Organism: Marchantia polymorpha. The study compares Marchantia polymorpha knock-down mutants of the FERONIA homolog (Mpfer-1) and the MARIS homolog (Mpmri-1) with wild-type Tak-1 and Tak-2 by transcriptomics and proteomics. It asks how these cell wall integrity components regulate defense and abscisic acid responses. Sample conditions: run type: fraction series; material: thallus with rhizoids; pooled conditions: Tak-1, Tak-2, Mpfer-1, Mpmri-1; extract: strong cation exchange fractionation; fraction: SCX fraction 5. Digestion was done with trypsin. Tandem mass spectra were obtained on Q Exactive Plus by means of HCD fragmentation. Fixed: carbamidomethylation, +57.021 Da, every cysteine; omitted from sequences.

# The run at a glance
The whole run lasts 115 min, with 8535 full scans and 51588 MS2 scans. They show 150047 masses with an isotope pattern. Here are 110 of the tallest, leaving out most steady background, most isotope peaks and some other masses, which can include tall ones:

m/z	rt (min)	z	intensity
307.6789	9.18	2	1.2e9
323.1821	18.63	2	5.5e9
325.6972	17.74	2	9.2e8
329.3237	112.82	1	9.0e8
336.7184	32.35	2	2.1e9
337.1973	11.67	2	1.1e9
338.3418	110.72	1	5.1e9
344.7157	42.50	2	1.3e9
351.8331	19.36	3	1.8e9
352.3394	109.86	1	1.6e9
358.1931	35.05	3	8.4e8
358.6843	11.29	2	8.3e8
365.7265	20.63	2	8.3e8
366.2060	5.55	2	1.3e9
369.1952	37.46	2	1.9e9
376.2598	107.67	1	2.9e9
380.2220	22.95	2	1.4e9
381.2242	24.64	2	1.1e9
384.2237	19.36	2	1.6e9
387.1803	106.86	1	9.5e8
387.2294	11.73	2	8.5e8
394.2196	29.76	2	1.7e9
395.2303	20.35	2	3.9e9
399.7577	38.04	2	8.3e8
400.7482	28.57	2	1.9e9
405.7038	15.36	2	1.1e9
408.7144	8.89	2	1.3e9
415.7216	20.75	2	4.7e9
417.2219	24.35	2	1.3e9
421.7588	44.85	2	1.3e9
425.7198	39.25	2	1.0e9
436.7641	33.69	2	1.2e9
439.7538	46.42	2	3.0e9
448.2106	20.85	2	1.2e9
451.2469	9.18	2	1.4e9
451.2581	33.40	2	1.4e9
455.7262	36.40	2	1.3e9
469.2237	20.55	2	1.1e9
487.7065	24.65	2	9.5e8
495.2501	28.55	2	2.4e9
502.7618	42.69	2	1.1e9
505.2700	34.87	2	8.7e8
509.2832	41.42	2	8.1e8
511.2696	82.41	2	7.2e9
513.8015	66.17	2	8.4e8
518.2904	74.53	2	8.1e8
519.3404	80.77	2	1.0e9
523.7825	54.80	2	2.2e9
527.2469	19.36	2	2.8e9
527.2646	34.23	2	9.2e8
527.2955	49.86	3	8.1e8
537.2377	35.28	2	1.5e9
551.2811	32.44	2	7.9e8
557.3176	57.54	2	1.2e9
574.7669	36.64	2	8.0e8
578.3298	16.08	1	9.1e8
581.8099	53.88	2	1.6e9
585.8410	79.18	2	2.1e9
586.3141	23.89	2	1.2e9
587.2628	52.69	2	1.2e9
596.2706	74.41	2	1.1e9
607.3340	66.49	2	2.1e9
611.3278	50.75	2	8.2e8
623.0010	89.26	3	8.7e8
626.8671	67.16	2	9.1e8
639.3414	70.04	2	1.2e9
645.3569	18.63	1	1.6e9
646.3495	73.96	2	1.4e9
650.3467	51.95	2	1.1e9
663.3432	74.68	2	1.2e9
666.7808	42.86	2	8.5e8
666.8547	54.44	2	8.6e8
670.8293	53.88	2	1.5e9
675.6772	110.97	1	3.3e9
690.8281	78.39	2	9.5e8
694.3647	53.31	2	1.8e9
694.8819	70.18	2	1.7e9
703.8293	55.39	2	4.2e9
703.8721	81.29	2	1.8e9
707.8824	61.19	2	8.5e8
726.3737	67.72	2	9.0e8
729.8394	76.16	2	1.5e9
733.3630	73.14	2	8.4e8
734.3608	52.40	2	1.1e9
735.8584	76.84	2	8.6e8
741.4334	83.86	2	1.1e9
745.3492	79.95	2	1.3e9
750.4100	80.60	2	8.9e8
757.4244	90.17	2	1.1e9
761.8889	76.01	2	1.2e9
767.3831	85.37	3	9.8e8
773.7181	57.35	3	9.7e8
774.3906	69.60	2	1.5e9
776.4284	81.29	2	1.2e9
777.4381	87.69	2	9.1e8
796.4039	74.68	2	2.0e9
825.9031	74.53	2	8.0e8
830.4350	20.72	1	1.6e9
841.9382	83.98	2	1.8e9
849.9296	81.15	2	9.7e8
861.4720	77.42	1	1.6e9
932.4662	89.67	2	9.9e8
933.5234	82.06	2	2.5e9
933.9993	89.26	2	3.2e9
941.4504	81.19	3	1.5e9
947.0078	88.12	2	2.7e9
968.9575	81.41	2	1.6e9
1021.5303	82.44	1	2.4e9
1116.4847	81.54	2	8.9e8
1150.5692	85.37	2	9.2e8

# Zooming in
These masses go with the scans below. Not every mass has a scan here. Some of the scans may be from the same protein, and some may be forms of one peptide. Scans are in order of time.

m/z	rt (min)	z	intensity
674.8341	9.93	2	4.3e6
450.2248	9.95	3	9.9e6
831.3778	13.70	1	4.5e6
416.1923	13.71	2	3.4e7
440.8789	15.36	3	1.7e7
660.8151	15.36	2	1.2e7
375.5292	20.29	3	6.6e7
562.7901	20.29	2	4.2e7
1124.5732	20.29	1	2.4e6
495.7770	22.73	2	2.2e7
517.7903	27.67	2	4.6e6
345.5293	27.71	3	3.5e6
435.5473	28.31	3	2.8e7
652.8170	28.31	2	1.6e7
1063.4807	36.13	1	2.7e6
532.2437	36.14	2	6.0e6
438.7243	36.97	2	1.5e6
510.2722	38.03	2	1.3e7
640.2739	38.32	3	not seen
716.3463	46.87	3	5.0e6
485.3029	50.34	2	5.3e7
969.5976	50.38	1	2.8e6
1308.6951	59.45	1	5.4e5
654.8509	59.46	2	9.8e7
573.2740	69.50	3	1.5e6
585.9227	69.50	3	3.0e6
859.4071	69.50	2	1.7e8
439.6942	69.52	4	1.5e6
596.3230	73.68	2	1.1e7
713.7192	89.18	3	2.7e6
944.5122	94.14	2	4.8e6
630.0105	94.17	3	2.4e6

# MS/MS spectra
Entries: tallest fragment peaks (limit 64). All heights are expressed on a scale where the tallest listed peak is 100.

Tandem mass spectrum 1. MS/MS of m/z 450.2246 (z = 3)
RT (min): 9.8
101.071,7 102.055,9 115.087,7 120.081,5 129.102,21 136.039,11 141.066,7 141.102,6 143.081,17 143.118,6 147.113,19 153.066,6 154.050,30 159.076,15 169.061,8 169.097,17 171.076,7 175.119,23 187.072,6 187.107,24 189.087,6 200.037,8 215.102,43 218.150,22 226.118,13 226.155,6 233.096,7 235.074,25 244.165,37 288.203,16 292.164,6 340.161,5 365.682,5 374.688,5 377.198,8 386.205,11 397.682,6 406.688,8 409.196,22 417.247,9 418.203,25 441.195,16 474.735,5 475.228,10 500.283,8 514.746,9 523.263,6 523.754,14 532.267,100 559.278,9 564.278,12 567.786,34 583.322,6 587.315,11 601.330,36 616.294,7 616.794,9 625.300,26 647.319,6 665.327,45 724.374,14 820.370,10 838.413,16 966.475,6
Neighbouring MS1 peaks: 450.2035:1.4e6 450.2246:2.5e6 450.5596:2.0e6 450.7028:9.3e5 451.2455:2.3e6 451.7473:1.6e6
Assigned peaks: y1 at 147.113, y2 at 244.165, y4 at 500.283, y5 at 587.315, y6 at 724.374, y7 at 838.413, y8 at 966.475, y9++ at 532.267, y10++ at 567.786, b2 at 215.102, b6 at 625.300, y1-H2O at 129.102, y2-H2O at 226.155, y8-H2O++ at 474.735, y8-NH3++ at 475.228, y9-H2O++ at 523.263, y9-NH3++ at 523.754, y10-NH3++ at 559.278, y11-H2O++ at 616.294, a2 at 187.107, int(AP-CO) at 141.102, int(DA-CO) at 159.076, int(AP) at 169.097, int(DA) at 187.072, int(PQ) at 226.118, int(PQN) at 340.161, Q immonium at 101.071, y11-H2O++ 13C at 616.794
Likeliest peptide: VDAPQNHSQQPK
ID confidence: secure
Protein: RRM domain-containing protein (Mp_4g11450, A0AAF6B8T8)

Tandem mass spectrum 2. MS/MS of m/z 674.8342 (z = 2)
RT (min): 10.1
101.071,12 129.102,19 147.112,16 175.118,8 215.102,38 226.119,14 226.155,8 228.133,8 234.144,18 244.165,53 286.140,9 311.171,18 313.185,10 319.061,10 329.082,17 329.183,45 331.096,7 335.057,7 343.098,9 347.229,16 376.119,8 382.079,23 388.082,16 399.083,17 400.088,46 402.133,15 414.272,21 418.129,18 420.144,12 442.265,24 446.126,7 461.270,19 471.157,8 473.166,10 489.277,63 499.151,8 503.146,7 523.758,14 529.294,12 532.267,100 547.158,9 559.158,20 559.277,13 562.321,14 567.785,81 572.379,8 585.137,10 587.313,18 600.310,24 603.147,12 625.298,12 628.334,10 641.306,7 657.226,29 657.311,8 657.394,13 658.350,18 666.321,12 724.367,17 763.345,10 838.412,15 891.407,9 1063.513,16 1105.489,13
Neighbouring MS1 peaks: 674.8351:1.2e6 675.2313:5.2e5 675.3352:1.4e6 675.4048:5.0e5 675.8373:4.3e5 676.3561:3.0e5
The same neutral mass as scan 1, at another charge and at about the same time. The peaks in common include scan 1's b6, y1, y2, y5, y6, y7, y9++ and y10++.
Assigned peaks: y1 at 147.112, y2 at 244.165, y5 at 587.313, y6 at 724.367, y7 at 838.412, y9 at 1063.513, y9++ at 532.267, y10++ at 567.785, b2 at 215.102, b3 at 286.140, b6 at 625.298, b10 at 1105.489, y1-H2O at 129.102, y2-H2O at 226.155, y9-NH3++ at 523.758, y10-NH3++ at 559.277, precursor-NH3++ at 666.321, Q immonium at 101.071
Likeliest peptide: VDAPQNHSQQPK
ID confidence: secure
Protein: RRM domain-containing protein (Mp_4g11450, A0AAF6B8T8)

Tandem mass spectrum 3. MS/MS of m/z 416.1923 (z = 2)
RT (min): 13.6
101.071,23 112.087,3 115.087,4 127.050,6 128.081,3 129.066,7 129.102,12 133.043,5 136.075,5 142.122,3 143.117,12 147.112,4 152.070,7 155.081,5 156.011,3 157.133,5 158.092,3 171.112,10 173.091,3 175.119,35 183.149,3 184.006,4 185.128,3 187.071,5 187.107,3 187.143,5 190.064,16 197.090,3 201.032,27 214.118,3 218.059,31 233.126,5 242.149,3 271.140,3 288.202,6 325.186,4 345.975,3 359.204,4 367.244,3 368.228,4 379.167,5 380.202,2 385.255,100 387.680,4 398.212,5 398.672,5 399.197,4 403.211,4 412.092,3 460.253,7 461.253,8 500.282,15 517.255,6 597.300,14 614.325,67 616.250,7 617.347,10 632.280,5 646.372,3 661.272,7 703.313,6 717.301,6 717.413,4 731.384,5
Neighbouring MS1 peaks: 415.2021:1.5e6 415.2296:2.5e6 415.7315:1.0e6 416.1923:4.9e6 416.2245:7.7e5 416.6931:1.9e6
Assigned peaks: y1 at 175.119, y2 at 288.202, y3 at 385.255, y4 at 500.282, y5 at 614.325, y6++ at 387.680, b2 at 218.059, y1-NH3 at 158.092, y3-H2O at 367.244, y3-NH3 at 368.228, y5-NH3 at 597.300, y6-NH3++ at 379.167, a2 at 190.064, R-NH3 immonium at 112.087, C(cam) immonium at 133.043
Likeliest peptide: GCNDPIR
ID confidence: secure
Protein: peptide-methionine (S)-S-oxide reductase (AXG93_1913s1250, A0A176WK50)

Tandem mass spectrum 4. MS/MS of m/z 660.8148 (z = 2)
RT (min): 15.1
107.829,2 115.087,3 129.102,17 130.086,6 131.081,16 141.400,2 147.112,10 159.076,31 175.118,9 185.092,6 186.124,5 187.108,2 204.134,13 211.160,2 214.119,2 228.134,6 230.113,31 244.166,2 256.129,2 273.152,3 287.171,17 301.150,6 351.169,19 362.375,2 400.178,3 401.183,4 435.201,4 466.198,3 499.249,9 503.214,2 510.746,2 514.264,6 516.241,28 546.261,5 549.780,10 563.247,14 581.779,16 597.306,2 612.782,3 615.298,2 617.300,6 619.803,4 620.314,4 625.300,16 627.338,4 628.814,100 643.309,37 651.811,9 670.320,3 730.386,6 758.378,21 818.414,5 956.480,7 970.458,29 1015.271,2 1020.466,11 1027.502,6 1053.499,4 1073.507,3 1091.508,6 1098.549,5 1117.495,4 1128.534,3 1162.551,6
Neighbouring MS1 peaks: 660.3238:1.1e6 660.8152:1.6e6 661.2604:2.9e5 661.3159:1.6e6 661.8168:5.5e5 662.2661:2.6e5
Assigned peaks: y1 at 147.112, y2 at 204.134, y3 at 351.169, y4 at 466.198, y5 at 563.247, y7 at 818.414, y9++ at 510.746, y10 at 1091.508, y10++ at 546.261, y11 at 1162.551, y11++ at 581.779, y12++ at 617.300, b2 at 159.076, b3 at 230.113, b4 at 301.150, b6 at 503.214, b8 at 758.378, b10 at 970.458, b11 at 1117.495, y1-H2O at 129.102, y1-NH3 at 130.086, y2-H2O at 186.124, y2-NH3 at 187.108, y3-CH4SO at 287.171, y5-CH4SO at 499.249, y9-CH4SO at 956.480, y10-H2O at 1073.507, y10-CH4SO++ at 514.264, y11-CH4SO at 1098.549, y11-CH4SO++ at 549.780, b11-CH4SO at 1053.499, a2 at 131.081, a8 at 730.386, precursor-CH4SO++ at 628.814, precursor-H2O++ at 651.811, int(AAA) at 214.119
Likeliest peptide: SAAASDRVPDM[+15.9949]GK
ID confidence: secure
Protein: plastoquinol--plastocyanin reductase (AXG93_3384s1660, A0A176WH77)

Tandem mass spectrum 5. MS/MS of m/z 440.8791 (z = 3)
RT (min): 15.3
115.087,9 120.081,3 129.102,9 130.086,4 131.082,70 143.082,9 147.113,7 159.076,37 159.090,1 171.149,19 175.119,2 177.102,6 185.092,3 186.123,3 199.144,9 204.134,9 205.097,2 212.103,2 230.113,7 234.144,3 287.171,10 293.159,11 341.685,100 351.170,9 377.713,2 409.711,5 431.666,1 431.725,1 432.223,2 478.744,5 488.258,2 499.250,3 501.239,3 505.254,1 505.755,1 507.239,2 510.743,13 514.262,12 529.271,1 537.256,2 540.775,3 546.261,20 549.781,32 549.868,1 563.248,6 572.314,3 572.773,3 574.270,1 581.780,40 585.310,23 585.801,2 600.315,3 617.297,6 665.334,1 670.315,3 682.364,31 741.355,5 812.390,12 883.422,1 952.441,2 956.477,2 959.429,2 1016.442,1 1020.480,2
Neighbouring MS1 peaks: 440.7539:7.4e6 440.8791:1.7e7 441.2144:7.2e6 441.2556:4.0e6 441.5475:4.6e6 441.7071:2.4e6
The same neutral mass as scan 4, at another charge and at about the same time. The peaks in common include scan 4's y1, y2, y3, y5, y9++, y10++, y11++ and y12++.
Assigned peaks: y1 at 147.113, y2 at 204.134, y3 at 351.170, y5 at 563.248, y7++ at 409.711, y9 at 1020.480, y9++ at 510.743, y10++ at 546.261, y11++ at 581.780, y12++ at 617.297, b2 at 159.076, b3 at 230.113, y1-H2O at 129.102, y1-NH3 at 130.086, y2-H2O at 186.123, y3-CH4SO at 287.171, y5-CH4SO at 499.250, y7-CH4SO++ at 377.713, y9-CH4SO at 956.477, y9-CH4SO++ at 478.744, y10-CH4SO++ at 514.262, y10-H2O++ at 537.256, y11-CH4SO++ at 549.781, y11-H2O++ at 572.773, b3-H2O at 212.103, b8-NH3 at 741.355, b10-H2O at 952.441, a2 at 131.082, int(AA-CO) at 115.087, int(AA) at 143.082
Likeliest peptide: SAAASDRVPDM[+15.9949]GK
ID confidence: secure
Protein: plastoquinol--plastocyanin reductase (AXG93_3384s1660, A0A176WH77)

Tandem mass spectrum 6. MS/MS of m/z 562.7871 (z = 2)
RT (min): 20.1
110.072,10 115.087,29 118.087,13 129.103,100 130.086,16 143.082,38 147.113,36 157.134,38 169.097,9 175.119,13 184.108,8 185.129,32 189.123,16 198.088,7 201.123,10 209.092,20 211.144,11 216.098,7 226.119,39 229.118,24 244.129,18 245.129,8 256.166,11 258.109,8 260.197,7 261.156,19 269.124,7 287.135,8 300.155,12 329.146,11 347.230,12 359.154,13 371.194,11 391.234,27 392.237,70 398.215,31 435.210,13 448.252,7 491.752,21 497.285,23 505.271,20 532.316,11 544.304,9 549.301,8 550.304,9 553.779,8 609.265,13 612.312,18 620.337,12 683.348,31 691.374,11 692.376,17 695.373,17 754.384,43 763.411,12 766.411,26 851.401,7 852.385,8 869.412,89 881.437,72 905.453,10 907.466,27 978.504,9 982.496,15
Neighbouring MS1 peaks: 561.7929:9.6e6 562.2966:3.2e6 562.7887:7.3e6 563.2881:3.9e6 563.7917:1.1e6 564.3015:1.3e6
Assigned peaks: y1 at 147.113, y2 at 261.156, y3 at 398.215, y4 at 497.285, y5 at 612.312, y6 at 683.348, y7 at 754.384, y8 at 869.412, y8++ at 435.210, y9 at 982.496, y9++ at 491.752, b2 at 143.082, b3 at 256.166, b4 at 371.194, y1-H2O at 129.103, y1-NH3 at 130.086, y2-NH3 at 244.129, y8-H2O at 851.401, y8-NH3 at 852.385, a2 at 115.087, precursor-H2O++ at 553.779, int(DAA) at 258.109, int(AID) at 300.155, H immonium at 110.072
Likeliest peptide: AAIDAADVHNK
ID confidence: secure
Protein: Large ribosomal subunit protein eL14 domain-containing protein (AXG93_1333s1040, A0A176WRL1)

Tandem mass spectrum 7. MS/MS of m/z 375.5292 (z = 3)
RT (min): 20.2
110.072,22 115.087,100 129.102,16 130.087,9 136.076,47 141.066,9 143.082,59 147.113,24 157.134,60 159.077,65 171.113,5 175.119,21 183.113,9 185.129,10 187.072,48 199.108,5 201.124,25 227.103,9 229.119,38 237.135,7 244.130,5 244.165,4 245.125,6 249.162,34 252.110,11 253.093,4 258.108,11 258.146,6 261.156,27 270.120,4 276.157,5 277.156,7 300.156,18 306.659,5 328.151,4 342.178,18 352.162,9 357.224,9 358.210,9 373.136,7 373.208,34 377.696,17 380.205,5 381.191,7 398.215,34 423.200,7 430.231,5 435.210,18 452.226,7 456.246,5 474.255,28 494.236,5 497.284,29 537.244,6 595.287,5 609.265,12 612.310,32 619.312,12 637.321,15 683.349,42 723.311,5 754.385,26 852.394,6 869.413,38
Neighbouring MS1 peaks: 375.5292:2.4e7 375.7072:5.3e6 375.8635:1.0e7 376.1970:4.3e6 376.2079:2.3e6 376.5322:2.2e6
The same neutral mass as scan 6, at another charge and at about the same time. Shared peaks include scan 6's y2, y3, y4, y5, y6, y7, y8 and y8++.
Assigned peaks: y1 at 147.113, y2 at 261.156, y3 at 398.215, y4 at 497.284, y5 at 612.310, y5++ at 306.659, y6 at 683.349, y6++ at 342.178, y7 at 754.385, y7++ at 377.696, y8 at 869.413, y8++ at 435.210, b2 at 143.082, y1-H2O at 129.102, y1-NH3 at 130.087, y2-NH3 at 244.130, y3-H2O at 380.205, y3-NH3 at 381.191, y5-NH3 at 595.287, y8-NH3 at 852.394, a2 at 115.087, int(AI-CO) at 157.134, int(DA-CO) at 159.077, int(AI) at 185.129, int(DA) at 187.072, int(ID-CO) at 201.124, int(ID) at 229.119, int(VH) at 237.135, int(HN) at 252.110, int(DAA) at 258.108, int(AID) at 300.156, int(DVH) at 352.162, int(DAAD) at 373.136, int(ADVH) at 423.200, H immonium at 110.072
Likeliest peptide: AAIDAADVHNK
ID confidence: secure
Protein: Large ribosomal subunit protein eL14 domain-containing protein (AXG93_1333s1040, A0A176WRL1)

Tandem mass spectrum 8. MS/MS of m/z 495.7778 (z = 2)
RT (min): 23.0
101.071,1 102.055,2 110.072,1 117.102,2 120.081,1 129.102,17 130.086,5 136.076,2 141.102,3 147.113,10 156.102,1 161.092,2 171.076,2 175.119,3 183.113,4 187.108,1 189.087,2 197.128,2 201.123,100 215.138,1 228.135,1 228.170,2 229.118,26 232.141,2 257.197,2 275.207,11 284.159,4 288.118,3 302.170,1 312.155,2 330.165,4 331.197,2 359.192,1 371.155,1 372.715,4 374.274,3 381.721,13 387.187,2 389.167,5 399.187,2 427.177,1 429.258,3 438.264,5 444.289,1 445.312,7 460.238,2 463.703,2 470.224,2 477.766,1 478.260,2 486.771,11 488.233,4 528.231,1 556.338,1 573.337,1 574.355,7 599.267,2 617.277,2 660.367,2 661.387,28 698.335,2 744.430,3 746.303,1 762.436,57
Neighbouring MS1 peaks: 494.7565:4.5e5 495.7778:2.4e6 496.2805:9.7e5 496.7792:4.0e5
Assigned peaks: y1 at 147.113, y2 at 275.207, y3 at 374.274, y4 at 445.312, y5 at 574.355, y6 at 661.387, y6++ at 331.197, y7 at 762.436, y7++ at 381.721, y8++ at 438.264, b2 at 229.118, b3 at 330.165, b6 at 617.277, y1-H2O at 129.102, y1-NH3 at 130.086, y2-H2O at 257.197, y7-H2O at 744.430, y7-H2O++ at 372.715, y8-H2O++ at 429.258, b3-H2O at 312.155, b4-H2O at 399.187, b5-H2O at 528.231, b6-H2O at 599.267, b7-H2O at 698.335, a2 at 201.123, a3 at 302.170, precursor-H2O++ at 486.771, int(TS-CO) at 161.092, int(TS-H2O) at 171.076, int(TS) at 189.087, int(LT-H2O) at 197.128, int(LT) at 215.138, int(VK) at 228.170, int(SEA) at 288.118, int(SEAV) at 387.187, int(TSEA) at 389.167, E immonium at 102.055
Likeliest peptide: DLTSEAVKK
ID confidence: secure
Protein: TRASH domain-containing protein (AXG93_4027s1300, A0A176W5U0)

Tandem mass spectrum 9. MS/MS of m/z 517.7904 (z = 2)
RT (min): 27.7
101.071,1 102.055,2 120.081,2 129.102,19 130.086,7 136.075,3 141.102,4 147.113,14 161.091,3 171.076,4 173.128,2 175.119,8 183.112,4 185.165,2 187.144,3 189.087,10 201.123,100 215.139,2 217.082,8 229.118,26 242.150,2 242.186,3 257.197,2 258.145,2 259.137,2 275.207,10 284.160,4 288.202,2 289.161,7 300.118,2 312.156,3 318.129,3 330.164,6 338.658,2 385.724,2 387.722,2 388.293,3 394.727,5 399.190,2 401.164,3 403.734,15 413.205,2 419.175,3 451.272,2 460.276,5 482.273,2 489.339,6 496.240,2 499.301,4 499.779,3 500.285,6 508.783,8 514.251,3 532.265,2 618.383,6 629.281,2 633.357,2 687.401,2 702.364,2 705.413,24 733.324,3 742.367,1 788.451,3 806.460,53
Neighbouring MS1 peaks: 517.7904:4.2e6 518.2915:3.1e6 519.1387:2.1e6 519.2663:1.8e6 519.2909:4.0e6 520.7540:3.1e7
Assigned peaks: y1 at 147.113, y2 at 275.207, y3 at 388.293, y4 at 489.339, y5 at 618.383, y6 at 705.413, y7 at 806.460, y7++ at 403.734, y8++ at 460.276, b2 at 229.118, b3 at 330.164, y1-H2O at 129.102, y1-NH3 at 130.086, y2-H2O at 257.197, y6-H2O at 687.401, y7-H2O at 788.451, y7-H2O++ at 394.727, y8-H2O++ at 451.272, b3-H2O at 312.156, b4-H2O at 399.190, b6-H2O at 629.281, b7-H2O at 742.367, a2 at 201.123, precursor-H2O++ at 508.783, int(TS-CO) at 161.091, int(TS-H2O) at 171.076, int(LT-CO) at 187.144, int(TS) at 189.087, int(LT) at 215.139, int(SE) at 217.082, int(IK) at 242.186, int(TSE-H2O) at 300.118, int(TSE) at 318.129, int(TSET) at 419.175, E immonium at 102.055
Likeliest peptide: DLTSETIKK
ID confidence: secure
Protein: a variant or close relative of TRASH domain-containing protein (AXG93_4027s1300, A0A176W5U0)

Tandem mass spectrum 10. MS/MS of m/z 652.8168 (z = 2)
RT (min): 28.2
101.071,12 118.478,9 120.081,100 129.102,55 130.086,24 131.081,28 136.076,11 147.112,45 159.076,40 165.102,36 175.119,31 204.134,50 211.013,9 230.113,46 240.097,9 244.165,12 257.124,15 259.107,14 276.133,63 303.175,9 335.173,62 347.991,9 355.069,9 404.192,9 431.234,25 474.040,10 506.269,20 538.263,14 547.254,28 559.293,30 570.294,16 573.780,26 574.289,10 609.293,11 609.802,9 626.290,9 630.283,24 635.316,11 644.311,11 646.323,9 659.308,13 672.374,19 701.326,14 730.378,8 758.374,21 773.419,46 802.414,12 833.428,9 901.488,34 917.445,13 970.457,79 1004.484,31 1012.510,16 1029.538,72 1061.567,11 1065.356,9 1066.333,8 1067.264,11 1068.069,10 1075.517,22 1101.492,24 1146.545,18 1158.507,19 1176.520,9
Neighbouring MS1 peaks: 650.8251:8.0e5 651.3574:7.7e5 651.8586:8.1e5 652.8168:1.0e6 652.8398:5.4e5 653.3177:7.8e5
Compared with scan 4, the neutral mass is about 16.00 Da lighter. The peaks in common include scan 4's b2, b3, b8, b10, y1 and y2. Shifted by that mass: scan 4's b11 to 1101.492, y3 to 335.173, y5 to 547.254, y7 to 802.414, y10 to 1075.517.
Assigned peaks: y1 at 147.112, y2 at 204.134, y3 at 335.173, y5 at 547.254, y6 at 646.323, y7 at 802.414, y8 at 917.445, y9 at 1004.484, y10 at 1075.517, y10++ at 538.263, y11 at 1146.545, y11++ at 573.780, y12++ at 609.293, b2 at 159.076, b3 at 230.113, b7 at 659.308, b8 at 758.374, b10 at 970.457, b11 at 1101.492, b12 at 1158.507, y1-H2O at 129.102, y1-NH3 at 130.086, a2 at 131.081, a8 at 730.378, precursor-NH3++ at 644.311
Likeliest peptide: SAAASDRVPDMGK
ID confidence: secure
Protein: plastoquinol--plastocyanin reductase (AXG93_3384s1660, A0A176WH77)

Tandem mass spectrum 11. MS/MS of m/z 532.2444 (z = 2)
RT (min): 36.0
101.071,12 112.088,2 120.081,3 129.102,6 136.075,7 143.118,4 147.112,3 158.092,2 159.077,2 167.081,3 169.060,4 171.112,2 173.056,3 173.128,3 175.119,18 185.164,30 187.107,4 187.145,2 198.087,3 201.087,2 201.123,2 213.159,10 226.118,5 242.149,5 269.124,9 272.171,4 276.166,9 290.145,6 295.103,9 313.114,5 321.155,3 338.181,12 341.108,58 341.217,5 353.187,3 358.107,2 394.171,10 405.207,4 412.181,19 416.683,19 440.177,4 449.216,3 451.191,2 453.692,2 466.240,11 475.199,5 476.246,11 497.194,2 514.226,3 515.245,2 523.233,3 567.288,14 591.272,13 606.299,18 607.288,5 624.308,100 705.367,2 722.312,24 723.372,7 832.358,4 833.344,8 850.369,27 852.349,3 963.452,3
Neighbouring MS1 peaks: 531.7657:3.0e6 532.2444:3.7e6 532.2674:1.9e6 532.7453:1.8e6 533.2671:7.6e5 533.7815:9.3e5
Assigned peaks: y1 at 175.119, y2 at 338.181, y3 at 466.240, y4 at 567.288, y5 at 624.308, y6 at 723.372, b2 at 169.060, b4 at 341.108, b5 at 440.177, b6 at 497.194, y1-NH3 at 158.092, y2-NH3 at 321.155, y3-NH3 at 449.216, y5-H2O at 606.299, y5-NH3 at 607.288, y6-H2O at 705.367, y6-H2O++ at 353.187, a3 at 198.087, a4 at 313.114, a5 at 412.181, precursor-H2O++ at 523.233, int(GT) at 159.077, int(GD) at 173.056, Q immonium at 101.071, R-NH3 immonium at 112.088, Y immonium at 136.075
Likeliest peptide: [-17.0265]-QGGDVGTQYR
ID confidence: secure
Protein: peptide-methionine (S)-S-oxide reductase (AXG93_1913s1250, A0A176WK50)
Probably mixed in: VLQMDAETR (2+, m/z 531.77): b2 at 213.159, y2 at 276.166, b3 at 341.217, y3 at 405.207, y4 at 476.246, y5 at 591.272, y6 at 722.312, y7 at 850.369, y8 at 963.452

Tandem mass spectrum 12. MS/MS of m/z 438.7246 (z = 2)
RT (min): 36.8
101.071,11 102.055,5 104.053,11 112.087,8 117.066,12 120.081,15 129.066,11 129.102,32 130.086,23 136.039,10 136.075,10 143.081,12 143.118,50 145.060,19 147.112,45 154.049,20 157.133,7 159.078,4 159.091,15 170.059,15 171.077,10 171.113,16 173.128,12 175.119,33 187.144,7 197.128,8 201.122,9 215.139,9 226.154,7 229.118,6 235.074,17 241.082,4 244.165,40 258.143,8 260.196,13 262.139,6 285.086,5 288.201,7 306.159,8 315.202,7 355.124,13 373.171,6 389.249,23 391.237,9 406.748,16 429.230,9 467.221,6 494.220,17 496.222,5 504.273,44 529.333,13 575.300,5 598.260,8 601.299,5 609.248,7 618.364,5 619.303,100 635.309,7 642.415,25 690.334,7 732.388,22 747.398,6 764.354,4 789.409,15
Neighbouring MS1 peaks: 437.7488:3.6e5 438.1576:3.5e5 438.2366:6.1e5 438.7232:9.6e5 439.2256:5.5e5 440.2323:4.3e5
Assigned peaks: y1 at 175.119, y2 at 288.201, y3 at 389.249, y4 at 504.273, y5 at 619.303, y6 at 732.388, y7 at 789.409, b2 at 145.060, b3 at 258.143, b4 at 373.171, a2 at 117.066, R-NH3 immonium at 112.087
Likeliest peptide: SGLDDTLR
ID confidence: secure
Protein: dolichyl-phosphate beta-glucosyltransferase (Mp_1g04270, A0AAF6ALD9)

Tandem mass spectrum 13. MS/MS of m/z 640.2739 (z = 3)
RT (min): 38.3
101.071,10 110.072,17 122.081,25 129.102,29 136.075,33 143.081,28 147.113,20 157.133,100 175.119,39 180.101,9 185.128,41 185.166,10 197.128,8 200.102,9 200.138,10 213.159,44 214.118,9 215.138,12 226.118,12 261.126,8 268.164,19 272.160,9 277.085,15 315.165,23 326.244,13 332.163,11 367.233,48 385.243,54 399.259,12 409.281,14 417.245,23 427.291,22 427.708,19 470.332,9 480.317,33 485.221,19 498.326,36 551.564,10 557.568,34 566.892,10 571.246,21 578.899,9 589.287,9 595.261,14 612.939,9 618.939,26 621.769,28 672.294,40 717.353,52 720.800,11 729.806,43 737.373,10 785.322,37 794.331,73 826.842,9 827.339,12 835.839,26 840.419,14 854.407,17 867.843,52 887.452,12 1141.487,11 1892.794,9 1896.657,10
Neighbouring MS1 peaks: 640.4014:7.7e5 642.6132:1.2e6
Assigned peaks: y1 at 175.119, y3 at 417.245, y5 at 589.287, y7 at 717.353, y8 at 854.407, y8++ at 427.708, y9++ at 485.221, y11 at 1141.487, y11++ at 571.246, y12++ at 621.769, y13++ at 672.294, y14++ at 729.806, y15++ at 794.331, y16++ at 867.843, y16+++ at 578.899, b2 at 185.128, b3 at 332.163, y14-H2O++ at 720.800, y15-H2O++ at 785.322, b3-CH4SO at 268.164, a2 at 157.133, precursor-CH4SO+++ at 618.939, int(LM[+15.9949]) at 261.126, int(M[+15.9949]E) at 277.085, H immonium at 110.072
Likeliest peptide: ALM[+15.9949]EDTTGDDHGAGDLER
ID confidence: secure
Protein: Maltose excess protein 1-like, chloroplastic (AXG93_2145s1150, A0A176W0U9)

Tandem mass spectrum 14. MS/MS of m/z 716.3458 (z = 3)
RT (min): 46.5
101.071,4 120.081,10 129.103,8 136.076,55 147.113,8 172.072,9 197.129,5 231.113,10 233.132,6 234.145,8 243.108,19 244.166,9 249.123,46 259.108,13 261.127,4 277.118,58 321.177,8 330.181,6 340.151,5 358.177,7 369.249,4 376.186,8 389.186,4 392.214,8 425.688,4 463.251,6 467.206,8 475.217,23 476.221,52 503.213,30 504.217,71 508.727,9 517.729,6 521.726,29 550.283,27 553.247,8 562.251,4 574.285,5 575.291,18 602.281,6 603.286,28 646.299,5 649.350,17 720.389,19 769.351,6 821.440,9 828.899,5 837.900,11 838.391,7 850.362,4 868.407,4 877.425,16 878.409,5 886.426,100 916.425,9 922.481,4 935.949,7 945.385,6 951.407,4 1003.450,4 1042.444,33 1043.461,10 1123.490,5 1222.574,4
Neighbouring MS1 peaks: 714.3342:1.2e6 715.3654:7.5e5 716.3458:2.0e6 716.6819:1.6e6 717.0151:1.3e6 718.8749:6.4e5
Assigned peaks: y1 at 147.113, y2 at 234.145, y3 at 321.177, y4 at 392.214, y5 at 463.251, y6 at 550.283, y7 at 649.350, y8 at 720.389, y9 at 821.440, y10 at 922.481, y17++ at 837.900, y18++ at 886.426, b2 at 277.118, b3 at 376.186, b17++ at 878.409, y1-H2O at 129.103, y17-H2O++ at 828.899, b2-H2O at 259.108, b3-H2O at 358.177, b8-H2O at 877.425, a2 at 249.123, int(VP) at 197.129, F immonium at 120.081
Likeliest peptide: EFVPPSHTDTNTTAVSAASSK
ID confidence: secure
Protein: RRM domain-containing protein (Mp_4g11450, A0AAF6B8T8)

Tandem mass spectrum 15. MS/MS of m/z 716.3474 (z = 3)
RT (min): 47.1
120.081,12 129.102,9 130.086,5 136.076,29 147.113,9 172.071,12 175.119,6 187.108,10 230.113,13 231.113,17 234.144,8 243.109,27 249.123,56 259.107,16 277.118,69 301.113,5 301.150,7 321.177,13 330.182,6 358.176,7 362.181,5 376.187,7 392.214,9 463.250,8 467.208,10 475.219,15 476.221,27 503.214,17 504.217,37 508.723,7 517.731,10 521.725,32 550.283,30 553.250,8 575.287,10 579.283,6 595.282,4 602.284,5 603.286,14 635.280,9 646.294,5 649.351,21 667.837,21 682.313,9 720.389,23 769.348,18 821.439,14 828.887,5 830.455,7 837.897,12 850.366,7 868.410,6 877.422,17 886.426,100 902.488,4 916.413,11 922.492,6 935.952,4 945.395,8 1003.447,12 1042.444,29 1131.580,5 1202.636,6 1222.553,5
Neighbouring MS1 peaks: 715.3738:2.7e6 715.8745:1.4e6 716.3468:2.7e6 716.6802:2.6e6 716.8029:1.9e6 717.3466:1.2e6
Same precursor as scan 14. Shared peaks include scan 14's y5, y6, y7, y8, y9, y10, y17++ and y18++.
Assigned peaks: y1 at 147.113, y2 at 234.144, y3 at 321.177, y4 at 392.214, y5 at 463.250, y6 at 550.283, y7 at 649.351, y8 at 720.389, y9 at 821.439, y10 at 922.492, y17++ at 837.897, y18++ at 886.426, y19++ at 935.952, b2 at 277.118, b3 at 376.187, y1-H2O at 129.102, y1-NH3 at 130.086, y17-H2O++ at 828.887, b2-H2O at 259.107, b3-H2O at 358.176, b8-H2O at 877.422, a2 at 249.123, int(VS) at 187.108, int(SAA) at 230.113, int(PPSHTD) at 635.280, F immonium at 120.081
Likeliest peptide: EFVPPSHTDTNTTAVSAASSK
ID confidence: secure
Protein: RRM domain-containing protein (Mp_4g11450, A0AAF6B8T8)
Probably mixed in: EGDQSFSSGEFSR (2+, m/z 716.80): y1 at 175.119, y5 at 595.282, y6 at 682.313, y7 at 769.348, y8 at 916.413, y9 at 1003.447

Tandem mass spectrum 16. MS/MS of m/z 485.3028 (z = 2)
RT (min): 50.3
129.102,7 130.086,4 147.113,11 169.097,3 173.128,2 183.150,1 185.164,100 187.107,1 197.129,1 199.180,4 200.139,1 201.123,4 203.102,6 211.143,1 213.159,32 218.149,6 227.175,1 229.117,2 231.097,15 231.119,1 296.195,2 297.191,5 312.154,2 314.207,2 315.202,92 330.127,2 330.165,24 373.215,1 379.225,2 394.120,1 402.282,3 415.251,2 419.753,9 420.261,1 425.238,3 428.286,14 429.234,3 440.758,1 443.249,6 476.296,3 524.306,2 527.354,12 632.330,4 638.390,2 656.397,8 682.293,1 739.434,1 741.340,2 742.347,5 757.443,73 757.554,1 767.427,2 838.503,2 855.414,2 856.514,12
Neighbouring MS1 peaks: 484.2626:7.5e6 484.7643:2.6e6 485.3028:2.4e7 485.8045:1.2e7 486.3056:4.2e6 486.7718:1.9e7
Assigned peaks: y1 at 147.113, y2 at 218.149, y3 at 315.202, y4 at 428.286, y5 at 527.354, y6 at 656.397, y7 at 757.443, y7++ at 379.225, y8 at 856.514, b2 at 213.159, b3 at 314.207, b4 at 443.249, y1-H2O at 129.102, y1-NH3 at 130.086, y2-H2O at 200.139, y2-NH3 at 201.123, y3-H2O at 297.191, y6-H2O at 638.390, y7-H2O at 739.434, y8-H2O at 838.503, y8-H2O++ at 419.753, b3-H2O at 296.195, b4-H2O at 425.238, b5-H2O at 524.306, a2 at 185.164, a4 at 415.251, precursor-H2O++ at 476.296, int(PA) at 169.097, int(LP-CO) at 183.150, int(TE-CO) at 203.102, int(LP) at 211.143, int(EV) at 229.117, int(TE) at 231.097, int(VTE-H2O) at 312.154, int(VTE) at 330.165, int(VTEV) at 429.234
Likeliest peptide: IVTEVLPAK
ID confidence: secure
Protein: peptide-methionine (S)-S-oxide reductase (AXG93_1913s1250, A0A176WK50)

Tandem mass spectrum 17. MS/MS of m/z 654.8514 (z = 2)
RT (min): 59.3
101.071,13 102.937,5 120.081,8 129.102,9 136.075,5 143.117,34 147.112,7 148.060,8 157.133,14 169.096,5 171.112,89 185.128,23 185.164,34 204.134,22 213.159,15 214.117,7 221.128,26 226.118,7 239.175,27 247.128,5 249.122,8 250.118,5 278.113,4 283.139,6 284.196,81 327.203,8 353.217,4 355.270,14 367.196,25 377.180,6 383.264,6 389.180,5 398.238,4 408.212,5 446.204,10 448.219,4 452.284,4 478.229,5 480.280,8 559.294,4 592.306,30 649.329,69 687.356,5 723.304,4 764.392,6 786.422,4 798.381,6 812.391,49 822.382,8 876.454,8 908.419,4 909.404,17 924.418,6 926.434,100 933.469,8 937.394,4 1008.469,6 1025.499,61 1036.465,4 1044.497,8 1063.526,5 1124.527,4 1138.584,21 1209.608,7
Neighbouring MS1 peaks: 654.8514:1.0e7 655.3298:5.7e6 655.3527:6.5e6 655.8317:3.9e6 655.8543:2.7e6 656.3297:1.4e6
Assigned peaks: y1 at 147.112, y2 at 204.134, y3 at 367.196, y5 at 592.306, y6 at 649.329, y7 at 812.391, y8 at 926.434, y9 at 1025.499, y10 at 1138.584, b2 at 171.112, b3 at 284.196, b4 at 383.264, y1-H2O at 129.102, y4-NH3 at 478.229, y8-NH3 at 909.404, y9-NH3 at 1008.469, b5-NH3 at 480.280, a2 at 143.117, a4 at 355.270, int(AL-CO) at 157.133, int(AL) at 185.128, int(LV-CO) at 185.164, int(LV) at 213.159, int(VN) at 214.117, int(PQ) at 226.118, int(NY-CO) at 250.118, int(NY) at 278.113, int(GPQ) at 283.139, int(LVN) at 327.203, int(VNY) at 377.180, int(PQY) at 389.180, int(ALVN) at 398.238, int(YGPQ) at 446.204, Q immonium at 101.071, Y immonium at 136.075
Likeliest peptide: VALVNYGPQYGK
ID confidence: secure
Protein: Large ribosomal subunit protein eL14 domain-containing protein (AXG93_1333s1040, A0A176WRL1)

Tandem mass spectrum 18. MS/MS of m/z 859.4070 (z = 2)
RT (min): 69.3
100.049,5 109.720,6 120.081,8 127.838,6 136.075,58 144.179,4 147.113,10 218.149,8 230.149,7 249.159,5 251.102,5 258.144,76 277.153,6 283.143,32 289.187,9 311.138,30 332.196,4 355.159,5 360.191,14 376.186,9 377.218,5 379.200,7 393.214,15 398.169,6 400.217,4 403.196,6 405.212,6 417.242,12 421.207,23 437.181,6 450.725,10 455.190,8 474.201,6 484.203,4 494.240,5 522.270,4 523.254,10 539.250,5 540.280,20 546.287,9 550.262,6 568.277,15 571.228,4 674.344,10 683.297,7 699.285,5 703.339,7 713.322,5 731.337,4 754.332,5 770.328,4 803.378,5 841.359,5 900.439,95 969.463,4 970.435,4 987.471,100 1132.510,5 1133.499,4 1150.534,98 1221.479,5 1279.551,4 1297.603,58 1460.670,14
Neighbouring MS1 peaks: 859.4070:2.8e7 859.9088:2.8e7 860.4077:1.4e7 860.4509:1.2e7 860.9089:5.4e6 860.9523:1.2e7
Assigned peaks: y1 at 147.113, y2 at 218.149, y3 at 289.187, y4 at 417.242, y5 at 546.287, y6 at 674.344, y8 at 900.439, y8++ at 450.725, y9 at 987.471, y9++ at 494.240, y10 at 1150.534, y11 at 1297.603, y12 at 1460.670, b3 at 258.144, b4 at 421.207, b5 at 568.277, b6 at 731.337, y4-NH3 at 400.217, y9-H2O at 969.463, y10-NH3 at 1133.499, b4-H2O at 403.196, b5-H2O at 550.262, b6-H2O at 713.322, a3 at 230.149, a4 at 393.214, a5 at 540.280, a6 at 703.339, int(IY-CO) at 249.159, int(YS) at 251.102, int(IY) at 277.153, int(YF-CO) at 283.143, int(YF) at 311.138, int(PEQ) at 355.159, int(FYS) at 398.169, int(YFY) at 474.201, int(PEQE) at 484.203, int(PEQEQA) at 683.297, F immonium at 120.081, Y immonium at 136.075
Likeliest peptide: SGIYFYSPEQEQAAK
ID confidence: secure
Protein: peptide-methionine (S)-S-oxide reductase (AXG93_1913s1250, A0A176WK50)

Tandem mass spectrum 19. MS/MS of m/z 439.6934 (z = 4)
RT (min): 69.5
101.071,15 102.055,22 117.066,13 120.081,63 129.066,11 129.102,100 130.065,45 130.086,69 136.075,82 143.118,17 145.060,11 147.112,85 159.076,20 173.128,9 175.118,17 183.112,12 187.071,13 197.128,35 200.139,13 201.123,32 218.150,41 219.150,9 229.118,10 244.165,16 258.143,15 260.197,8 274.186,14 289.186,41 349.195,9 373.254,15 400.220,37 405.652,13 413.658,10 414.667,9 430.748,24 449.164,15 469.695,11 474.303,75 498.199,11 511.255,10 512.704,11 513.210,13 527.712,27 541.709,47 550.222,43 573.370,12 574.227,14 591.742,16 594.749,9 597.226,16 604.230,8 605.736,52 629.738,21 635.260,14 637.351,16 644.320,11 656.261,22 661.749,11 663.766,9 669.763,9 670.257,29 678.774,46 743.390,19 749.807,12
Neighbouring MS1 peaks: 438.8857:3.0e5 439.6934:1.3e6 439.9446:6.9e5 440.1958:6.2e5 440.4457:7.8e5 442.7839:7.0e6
Compared with scan 18, this peptide measures about 37.95 Da heavier. The peaks in common include that scan's b3, y1, y2 and y3. Moved by the same mass, divided by the ion's charge: that scan's y8++ to 469.695, y9++ to 513.210.
Assigned peaks: y1 at 147.112, y2 at 218.150, y3 at 289.186, y8++ at 469.695, y9++ at 513.210, y10++ at 594.749, y12++ at 749.807, b2 at 145.060, b3 at 258.143, y1-H2O at 129.102, y1-NH3 at 130.086, y2-H2O at 200.139, y2-NH3 at 201.123, y4-NH3 at 400.220, a2 at 117.066, Q immonium at 101.071, E immonium at 102.055, F immonium at 120.081, Y immonium at 136.075
Likeliest peptide: SGIYFYSPEQEQAAK + a calcium ion in place of two protons (+37.947 Da) (site open)
ID confidence: probable
Protein: peptide-methionine (S)-S-oxide reductase (AXG93_1913s1250, A0A176WK50)

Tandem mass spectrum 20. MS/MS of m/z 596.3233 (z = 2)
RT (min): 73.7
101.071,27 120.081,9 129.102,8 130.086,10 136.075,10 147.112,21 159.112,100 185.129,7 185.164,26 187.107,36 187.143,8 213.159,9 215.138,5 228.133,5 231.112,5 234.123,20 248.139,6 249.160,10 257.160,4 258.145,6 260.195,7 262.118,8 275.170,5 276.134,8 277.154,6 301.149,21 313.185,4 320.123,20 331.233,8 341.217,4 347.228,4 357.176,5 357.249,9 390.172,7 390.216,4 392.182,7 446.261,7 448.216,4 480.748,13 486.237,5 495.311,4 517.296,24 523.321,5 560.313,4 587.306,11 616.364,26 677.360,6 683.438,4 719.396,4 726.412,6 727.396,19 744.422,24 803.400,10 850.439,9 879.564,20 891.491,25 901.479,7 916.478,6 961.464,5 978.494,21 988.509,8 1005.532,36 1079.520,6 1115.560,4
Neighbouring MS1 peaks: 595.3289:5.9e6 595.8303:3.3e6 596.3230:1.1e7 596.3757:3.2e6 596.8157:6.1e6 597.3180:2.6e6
Assigned peaks: y1 at 147.112, y2 at 260.195, y3 at 331.233, y4 at 446.261, y5 at 517.296, y6 at 616.364, y7 at 744.422, y8 at 891.491, y9 at 1005.532, b2 at 187.107, b3 at 301.149, b4 at 448.216, y1-H2O at 129.102, y1-NH3 at 130.086, y7-H2O at 726.412, y7-NH3 at 727.396, y9-NH3 at 988.509, a2 at 159.112, int(QV) at 228.133, int(NF-CO) at 234.123, int(FQ-CO) at 248.139, int(NF) at 262.118, int(FQ) at 276.134, int(VADA) at 357.176, Q immonium at 101.071, F immonium at 120.081
Likeliest peptide: SVNFQVADALK
ID confidence: secure
Protein: Methyltransferase type 11 domain-containing protein (AXG93_4751s1020, A0A176VE36)
Probably mixed in: LAQPVGGVIPIK (2+, m/z 596.38): b2 at 185.129, b3 at 313.185, y3 at 357.249, y7 at 683.438, y9 at 879.564

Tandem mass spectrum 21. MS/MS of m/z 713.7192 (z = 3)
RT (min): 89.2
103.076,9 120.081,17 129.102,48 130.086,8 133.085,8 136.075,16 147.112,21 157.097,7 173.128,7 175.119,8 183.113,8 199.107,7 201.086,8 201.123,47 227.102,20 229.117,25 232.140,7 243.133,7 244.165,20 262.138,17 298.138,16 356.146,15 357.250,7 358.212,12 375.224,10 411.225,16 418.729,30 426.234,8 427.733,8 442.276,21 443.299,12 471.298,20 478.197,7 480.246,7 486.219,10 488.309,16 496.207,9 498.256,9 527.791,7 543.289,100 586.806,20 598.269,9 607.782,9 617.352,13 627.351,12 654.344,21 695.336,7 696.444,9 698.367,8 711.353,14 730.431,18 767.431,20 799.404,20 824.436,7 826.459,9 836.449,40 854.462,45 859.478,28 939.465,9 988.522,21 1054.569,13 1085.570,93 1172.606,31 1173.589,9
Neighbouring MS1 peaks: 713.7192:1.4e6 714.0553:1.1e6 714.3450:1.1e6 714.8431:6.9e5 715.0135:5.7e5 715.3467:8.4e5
Assigned peaks: y1 at 147.112, y2 at 262.138, y3 at 375.224, y4 at 488.309, y5 at 617.352, y6 at 730.431, y7 at 859.478, y8 at 988.522, y9 at 1085.570, y9++ at 543.289, y10 at 1172.606, y10++ at 586.806, b2 at 229.117, b6 at 654.344, b7 at 767.431, b8 at 854.462, b8++ at 427.733, b10 at 1054.569, b10++ at 527.791, y1-H2O at 129.102, y1-NH3 at 130.086, y14-NH3++ at 799.404, b8-H2O at 836.449, b8-H2O++ at 418.729, a2 at 201.123, int(PE-CO) at 199.107, int(AE) at 201.086, int(PE) at 227.102, int(EL) at 243.133, int(PAE) at 298.138, int(PEE) at 356.146, int(PAEL) at 411.225, int(KPAE) at 426.234, int(PAELS) at 498.256, int(PEELE) at 598.269, int(PEELEL) at 711.353
Likeliest peptide: DLKPAELSLSPEELELLDK
ID confidence: secure
Protein: Methyltransferase type 11 domain-containing protein (AXG93_4751s1020, A0A176VE36)

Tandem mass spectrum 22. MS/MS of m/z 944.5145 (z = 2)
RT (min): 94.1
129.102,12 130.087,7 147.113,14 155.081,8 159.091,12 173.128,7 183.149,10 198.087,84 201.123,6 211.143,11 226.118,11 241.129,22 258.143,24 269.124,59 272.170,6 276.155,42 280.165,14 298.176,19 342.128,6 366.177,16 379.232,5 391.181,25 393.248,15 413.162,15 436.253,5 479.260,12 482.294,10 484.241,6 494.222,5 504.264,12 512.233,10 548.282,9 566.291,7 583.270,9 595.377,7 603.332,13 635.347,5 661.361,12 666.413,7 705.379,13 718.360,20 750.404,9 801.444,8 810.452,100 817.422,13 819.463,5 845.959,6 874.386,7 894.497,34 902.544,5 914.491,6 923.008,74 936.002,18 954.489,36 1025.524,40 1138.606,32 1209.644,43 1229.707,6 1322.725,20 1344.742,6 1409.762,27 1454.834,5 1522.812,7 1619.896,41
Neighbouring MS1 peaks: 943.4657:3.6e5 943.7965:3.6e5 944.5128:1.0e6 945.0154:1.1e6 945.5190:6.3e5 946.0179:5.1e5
Assigned peaks: y1 at 147.113, y2 at 276.155, y3 at 391.181, y4 at 504.264, y5 at 603.332, y6 at 718.360, y7 at 817.422, y8 at 954.489, y9 at 1025.524, y10 at 1138.606, y11 at 1209.644, y12 at 1322.725, y13 at 1409.762, y13++ at 705.379, y15 at 1619.896, y15++ at 810.452, y17++ at 894.497, b2 at 198.087, b3 at 269.124, b4 at 366.177, b5 at 479.260, b6 at 566.291, y1-H2O at 129.102, y1-NH3 at 130.087, y2-H2O at 258.143, y15-H2O++ at 801.444, b6-H2O at 548.282, b7-H2O at 661.361, a3 at 241.129, precursor-NH3++ at 936.002, int(LS-CO) at 173.128, int(PL-CO) at 183.149, int(LS) at 201.123, int(PL) at 211.143, int(PLS-H2O) at 280.165, int(PLS) at 298.176, int(PAPL) at 379.232, int(PLSLA) at 482.294, int(PLSLAL) at 595.377
Likeliest peptide: [+43.0058]-GPAPLSLALAHVDVIDEK
ID confidence: probable
Protein: plastoquinol--plastocyanin reductase (AXG93_3384s1660, A0A176WH77)

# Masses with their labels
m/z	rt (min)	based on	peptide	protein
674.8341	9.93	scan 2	VDAPQNHSQQPK	RRM domain-containing protein (A0AAF6B8T8)
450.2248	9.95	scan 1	VDAPQNHSQQPK	RRM domain-containing protein (A0AAF6B8T8)
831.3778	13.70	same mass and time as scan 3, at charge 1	GCNDPIR	peptide-methionine (S)-S-oxide reductase (A0A176WK50)
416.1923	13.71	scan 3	GCNDPIR	peptide-methionine (S)-S-oxide reductase (A0A176WK50)
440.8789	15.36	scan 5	SAAASDRVPDM[+15.9949]GK	plastoquinol--plastocyanin reductase (A0A176WH77)
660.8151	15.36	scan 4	SAAASDRVPDM[+15.9949]GK	plastoquinol--plastocyanin reductase (A0A176WH77)
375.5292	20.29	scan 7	AAIDAADVHNK	Large ribosomal subunit protein eL14 domain-containing protein (A0A176WRL1)
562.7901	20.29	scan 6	AAIDAADVHNK	Large ribosomal subunit protein eL14 domain-containing protein (A0A176WRL1)
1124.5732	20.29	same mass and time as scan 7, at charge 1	AAIDAADVHNK	Large ribosomal subunit protein eL14 domain-containing protein (A0A176WRL1)
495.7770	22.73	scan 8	DLTSEAVKK	TRASH domain-containing protein (A0A176W5U0)
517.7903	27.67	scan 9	DLTSETIKK	a variant or close relative of TRASH domain-containing protein (A0A176W5U0)
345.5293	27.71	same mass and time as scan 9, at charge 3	DLTSETIKK	a variant or close relative of TRASH domain-containing protein (A0A176W5U0)
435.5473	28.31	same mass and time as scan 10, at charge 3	SAAASDRVPDMGK	plastoquinol--plastocyanin reductase (A0A176WH77)
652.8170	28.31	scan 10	SAAASDRVPDMGK	plastoquinol--plastocyanin reductase (A0A176WH77)
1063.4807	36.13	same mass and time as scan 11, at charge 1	[-17.0265]-QGGDVGTQYR	peptide-methionine (S)-S-oxide reductase (A0A176WK50)
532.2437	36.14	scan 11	[-17.0265]-QGGDVGTQYR	peptide-methionine (S)-S-oxide reductase (A0A176WK50)
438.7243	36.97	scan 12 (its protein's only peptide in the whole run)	SGLDDTLR	dolichyl-phosphate beta-glucosyltransferase (A0AAF6ALD9) (rests on one peptide)
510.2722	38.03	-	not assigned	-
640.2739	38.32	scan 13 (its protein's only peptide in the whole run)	ALM[+15.9949]EDTTGDDHGAGDLER	Maltose excess protein 1-like, chloroplastic (A0A176W0U9) (rests on one peptide)
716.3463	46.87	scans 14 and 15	EFVPPSHTDTNTTAVSAASSK	RRM domain-containing protein (A0AAF6B8T8)
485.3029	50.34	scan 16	IVTEVLPAK	peptide-methionine (S)-S-oxide reductase (A0A176WK50)
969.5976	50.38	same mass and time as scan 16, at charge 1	IVTEVLPAK	peptide-methionine (S)-S-oxide reductase (A0A176WK50)
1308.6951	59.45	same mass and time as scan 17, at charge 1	VALVNYGPQYGK	Large ribosomal subunit protein eL14 domain-containing protein (A0A176WRL1)
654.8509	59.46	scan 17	VALVNYGPQYGK	Large ribosomal subunit protein eL14 domain-containing protein (A0A176WRL1)
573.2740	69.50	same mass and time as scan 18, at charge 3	SGIYFYSPEQEQAAK	peptide-methionine (S)-S-oxide reductase (A0A176WK50)
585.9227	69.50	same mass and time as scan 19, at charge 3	SGIYFYSPEQEQAAK and a calcium ion in place of two protons (+37.947 Da), position not fixed by the fragments	peptide-methionine (S)-S-oxide reductase (A0A176WK50)
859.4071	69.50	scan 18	SGIYFYSPEQEQAAK	peptide-methionine (S)-S-oxide reductase (A0A176WK50)
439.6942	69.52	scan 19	SGIYFYSPEQEQAAK with a calcium ion in place of two protons (+37.947 Da); the site is not settled	peptide-methionine (S)-S-oxide reductase (A0A176WK50)
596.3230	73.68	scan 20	SVNFQVADALK	Methyltransferase type 11 domain-containing protein (A0A176VE36)
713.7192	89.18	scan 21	DLKPAELSLSPEELELLDK	Methyltransferase type 11 domain-containing protein (A0A176VE36)
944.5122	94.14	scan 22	[+43.0058]-GPAPLSLALAHVDVIDEK	plastoquinol--plastocyanin reductase (A0A176WH77)
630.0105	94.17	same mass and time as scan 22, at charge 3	[+43.0058]-GPAPLSLALAHVDVIDEK	plastoquinol--plastocyanin reductase (A0A176WH77)

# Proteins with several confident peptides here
- Scans 1, 2, 14 and 15: 2 peptides of RRM domain-containing protein (Mp_4g11450, A0AAF6B8T8). These scans cover residues 95-106 and 187-207 of its 424 residues.
- Scans 3, 11, 16, 18 and 19: 4 peptides of peptide-methionine (S)-S-oxide reductase (AXG93_1913s1250, A0A176WK50). These scans cover residues 192-216, 230-238 and 266-272 of its 275 residues.
- Scans 4, 5, 10 and 22: 2 peptides of plastoquinol--plastocyanin reductase (AXG93_3384s1660, A0A176WH77). These scans cover residues 52-64 and 191-208 of its 254 residues.
- Scans 6, 7 and 17: 2 peptides of Large ribosomal subunit protein eL14 domain-containing protein (AXG93_1333s1040, A0A176WRL1). These scans cover residues 12-23 and 73-83 of its 133 residues.
- Scans 8 and 9: 2 peptides of TRASH domain-containing protein (AXG93_4027s1300, A0A176W5U0) or of its close relatives.
- Scans 20 and 21: 2 peptides of Methyltransferase type 11 domain-containing protein (AXG93_4751s1020, A0A176VE36). These scans cover residues 176-186 and 251-269 of its 363 residues.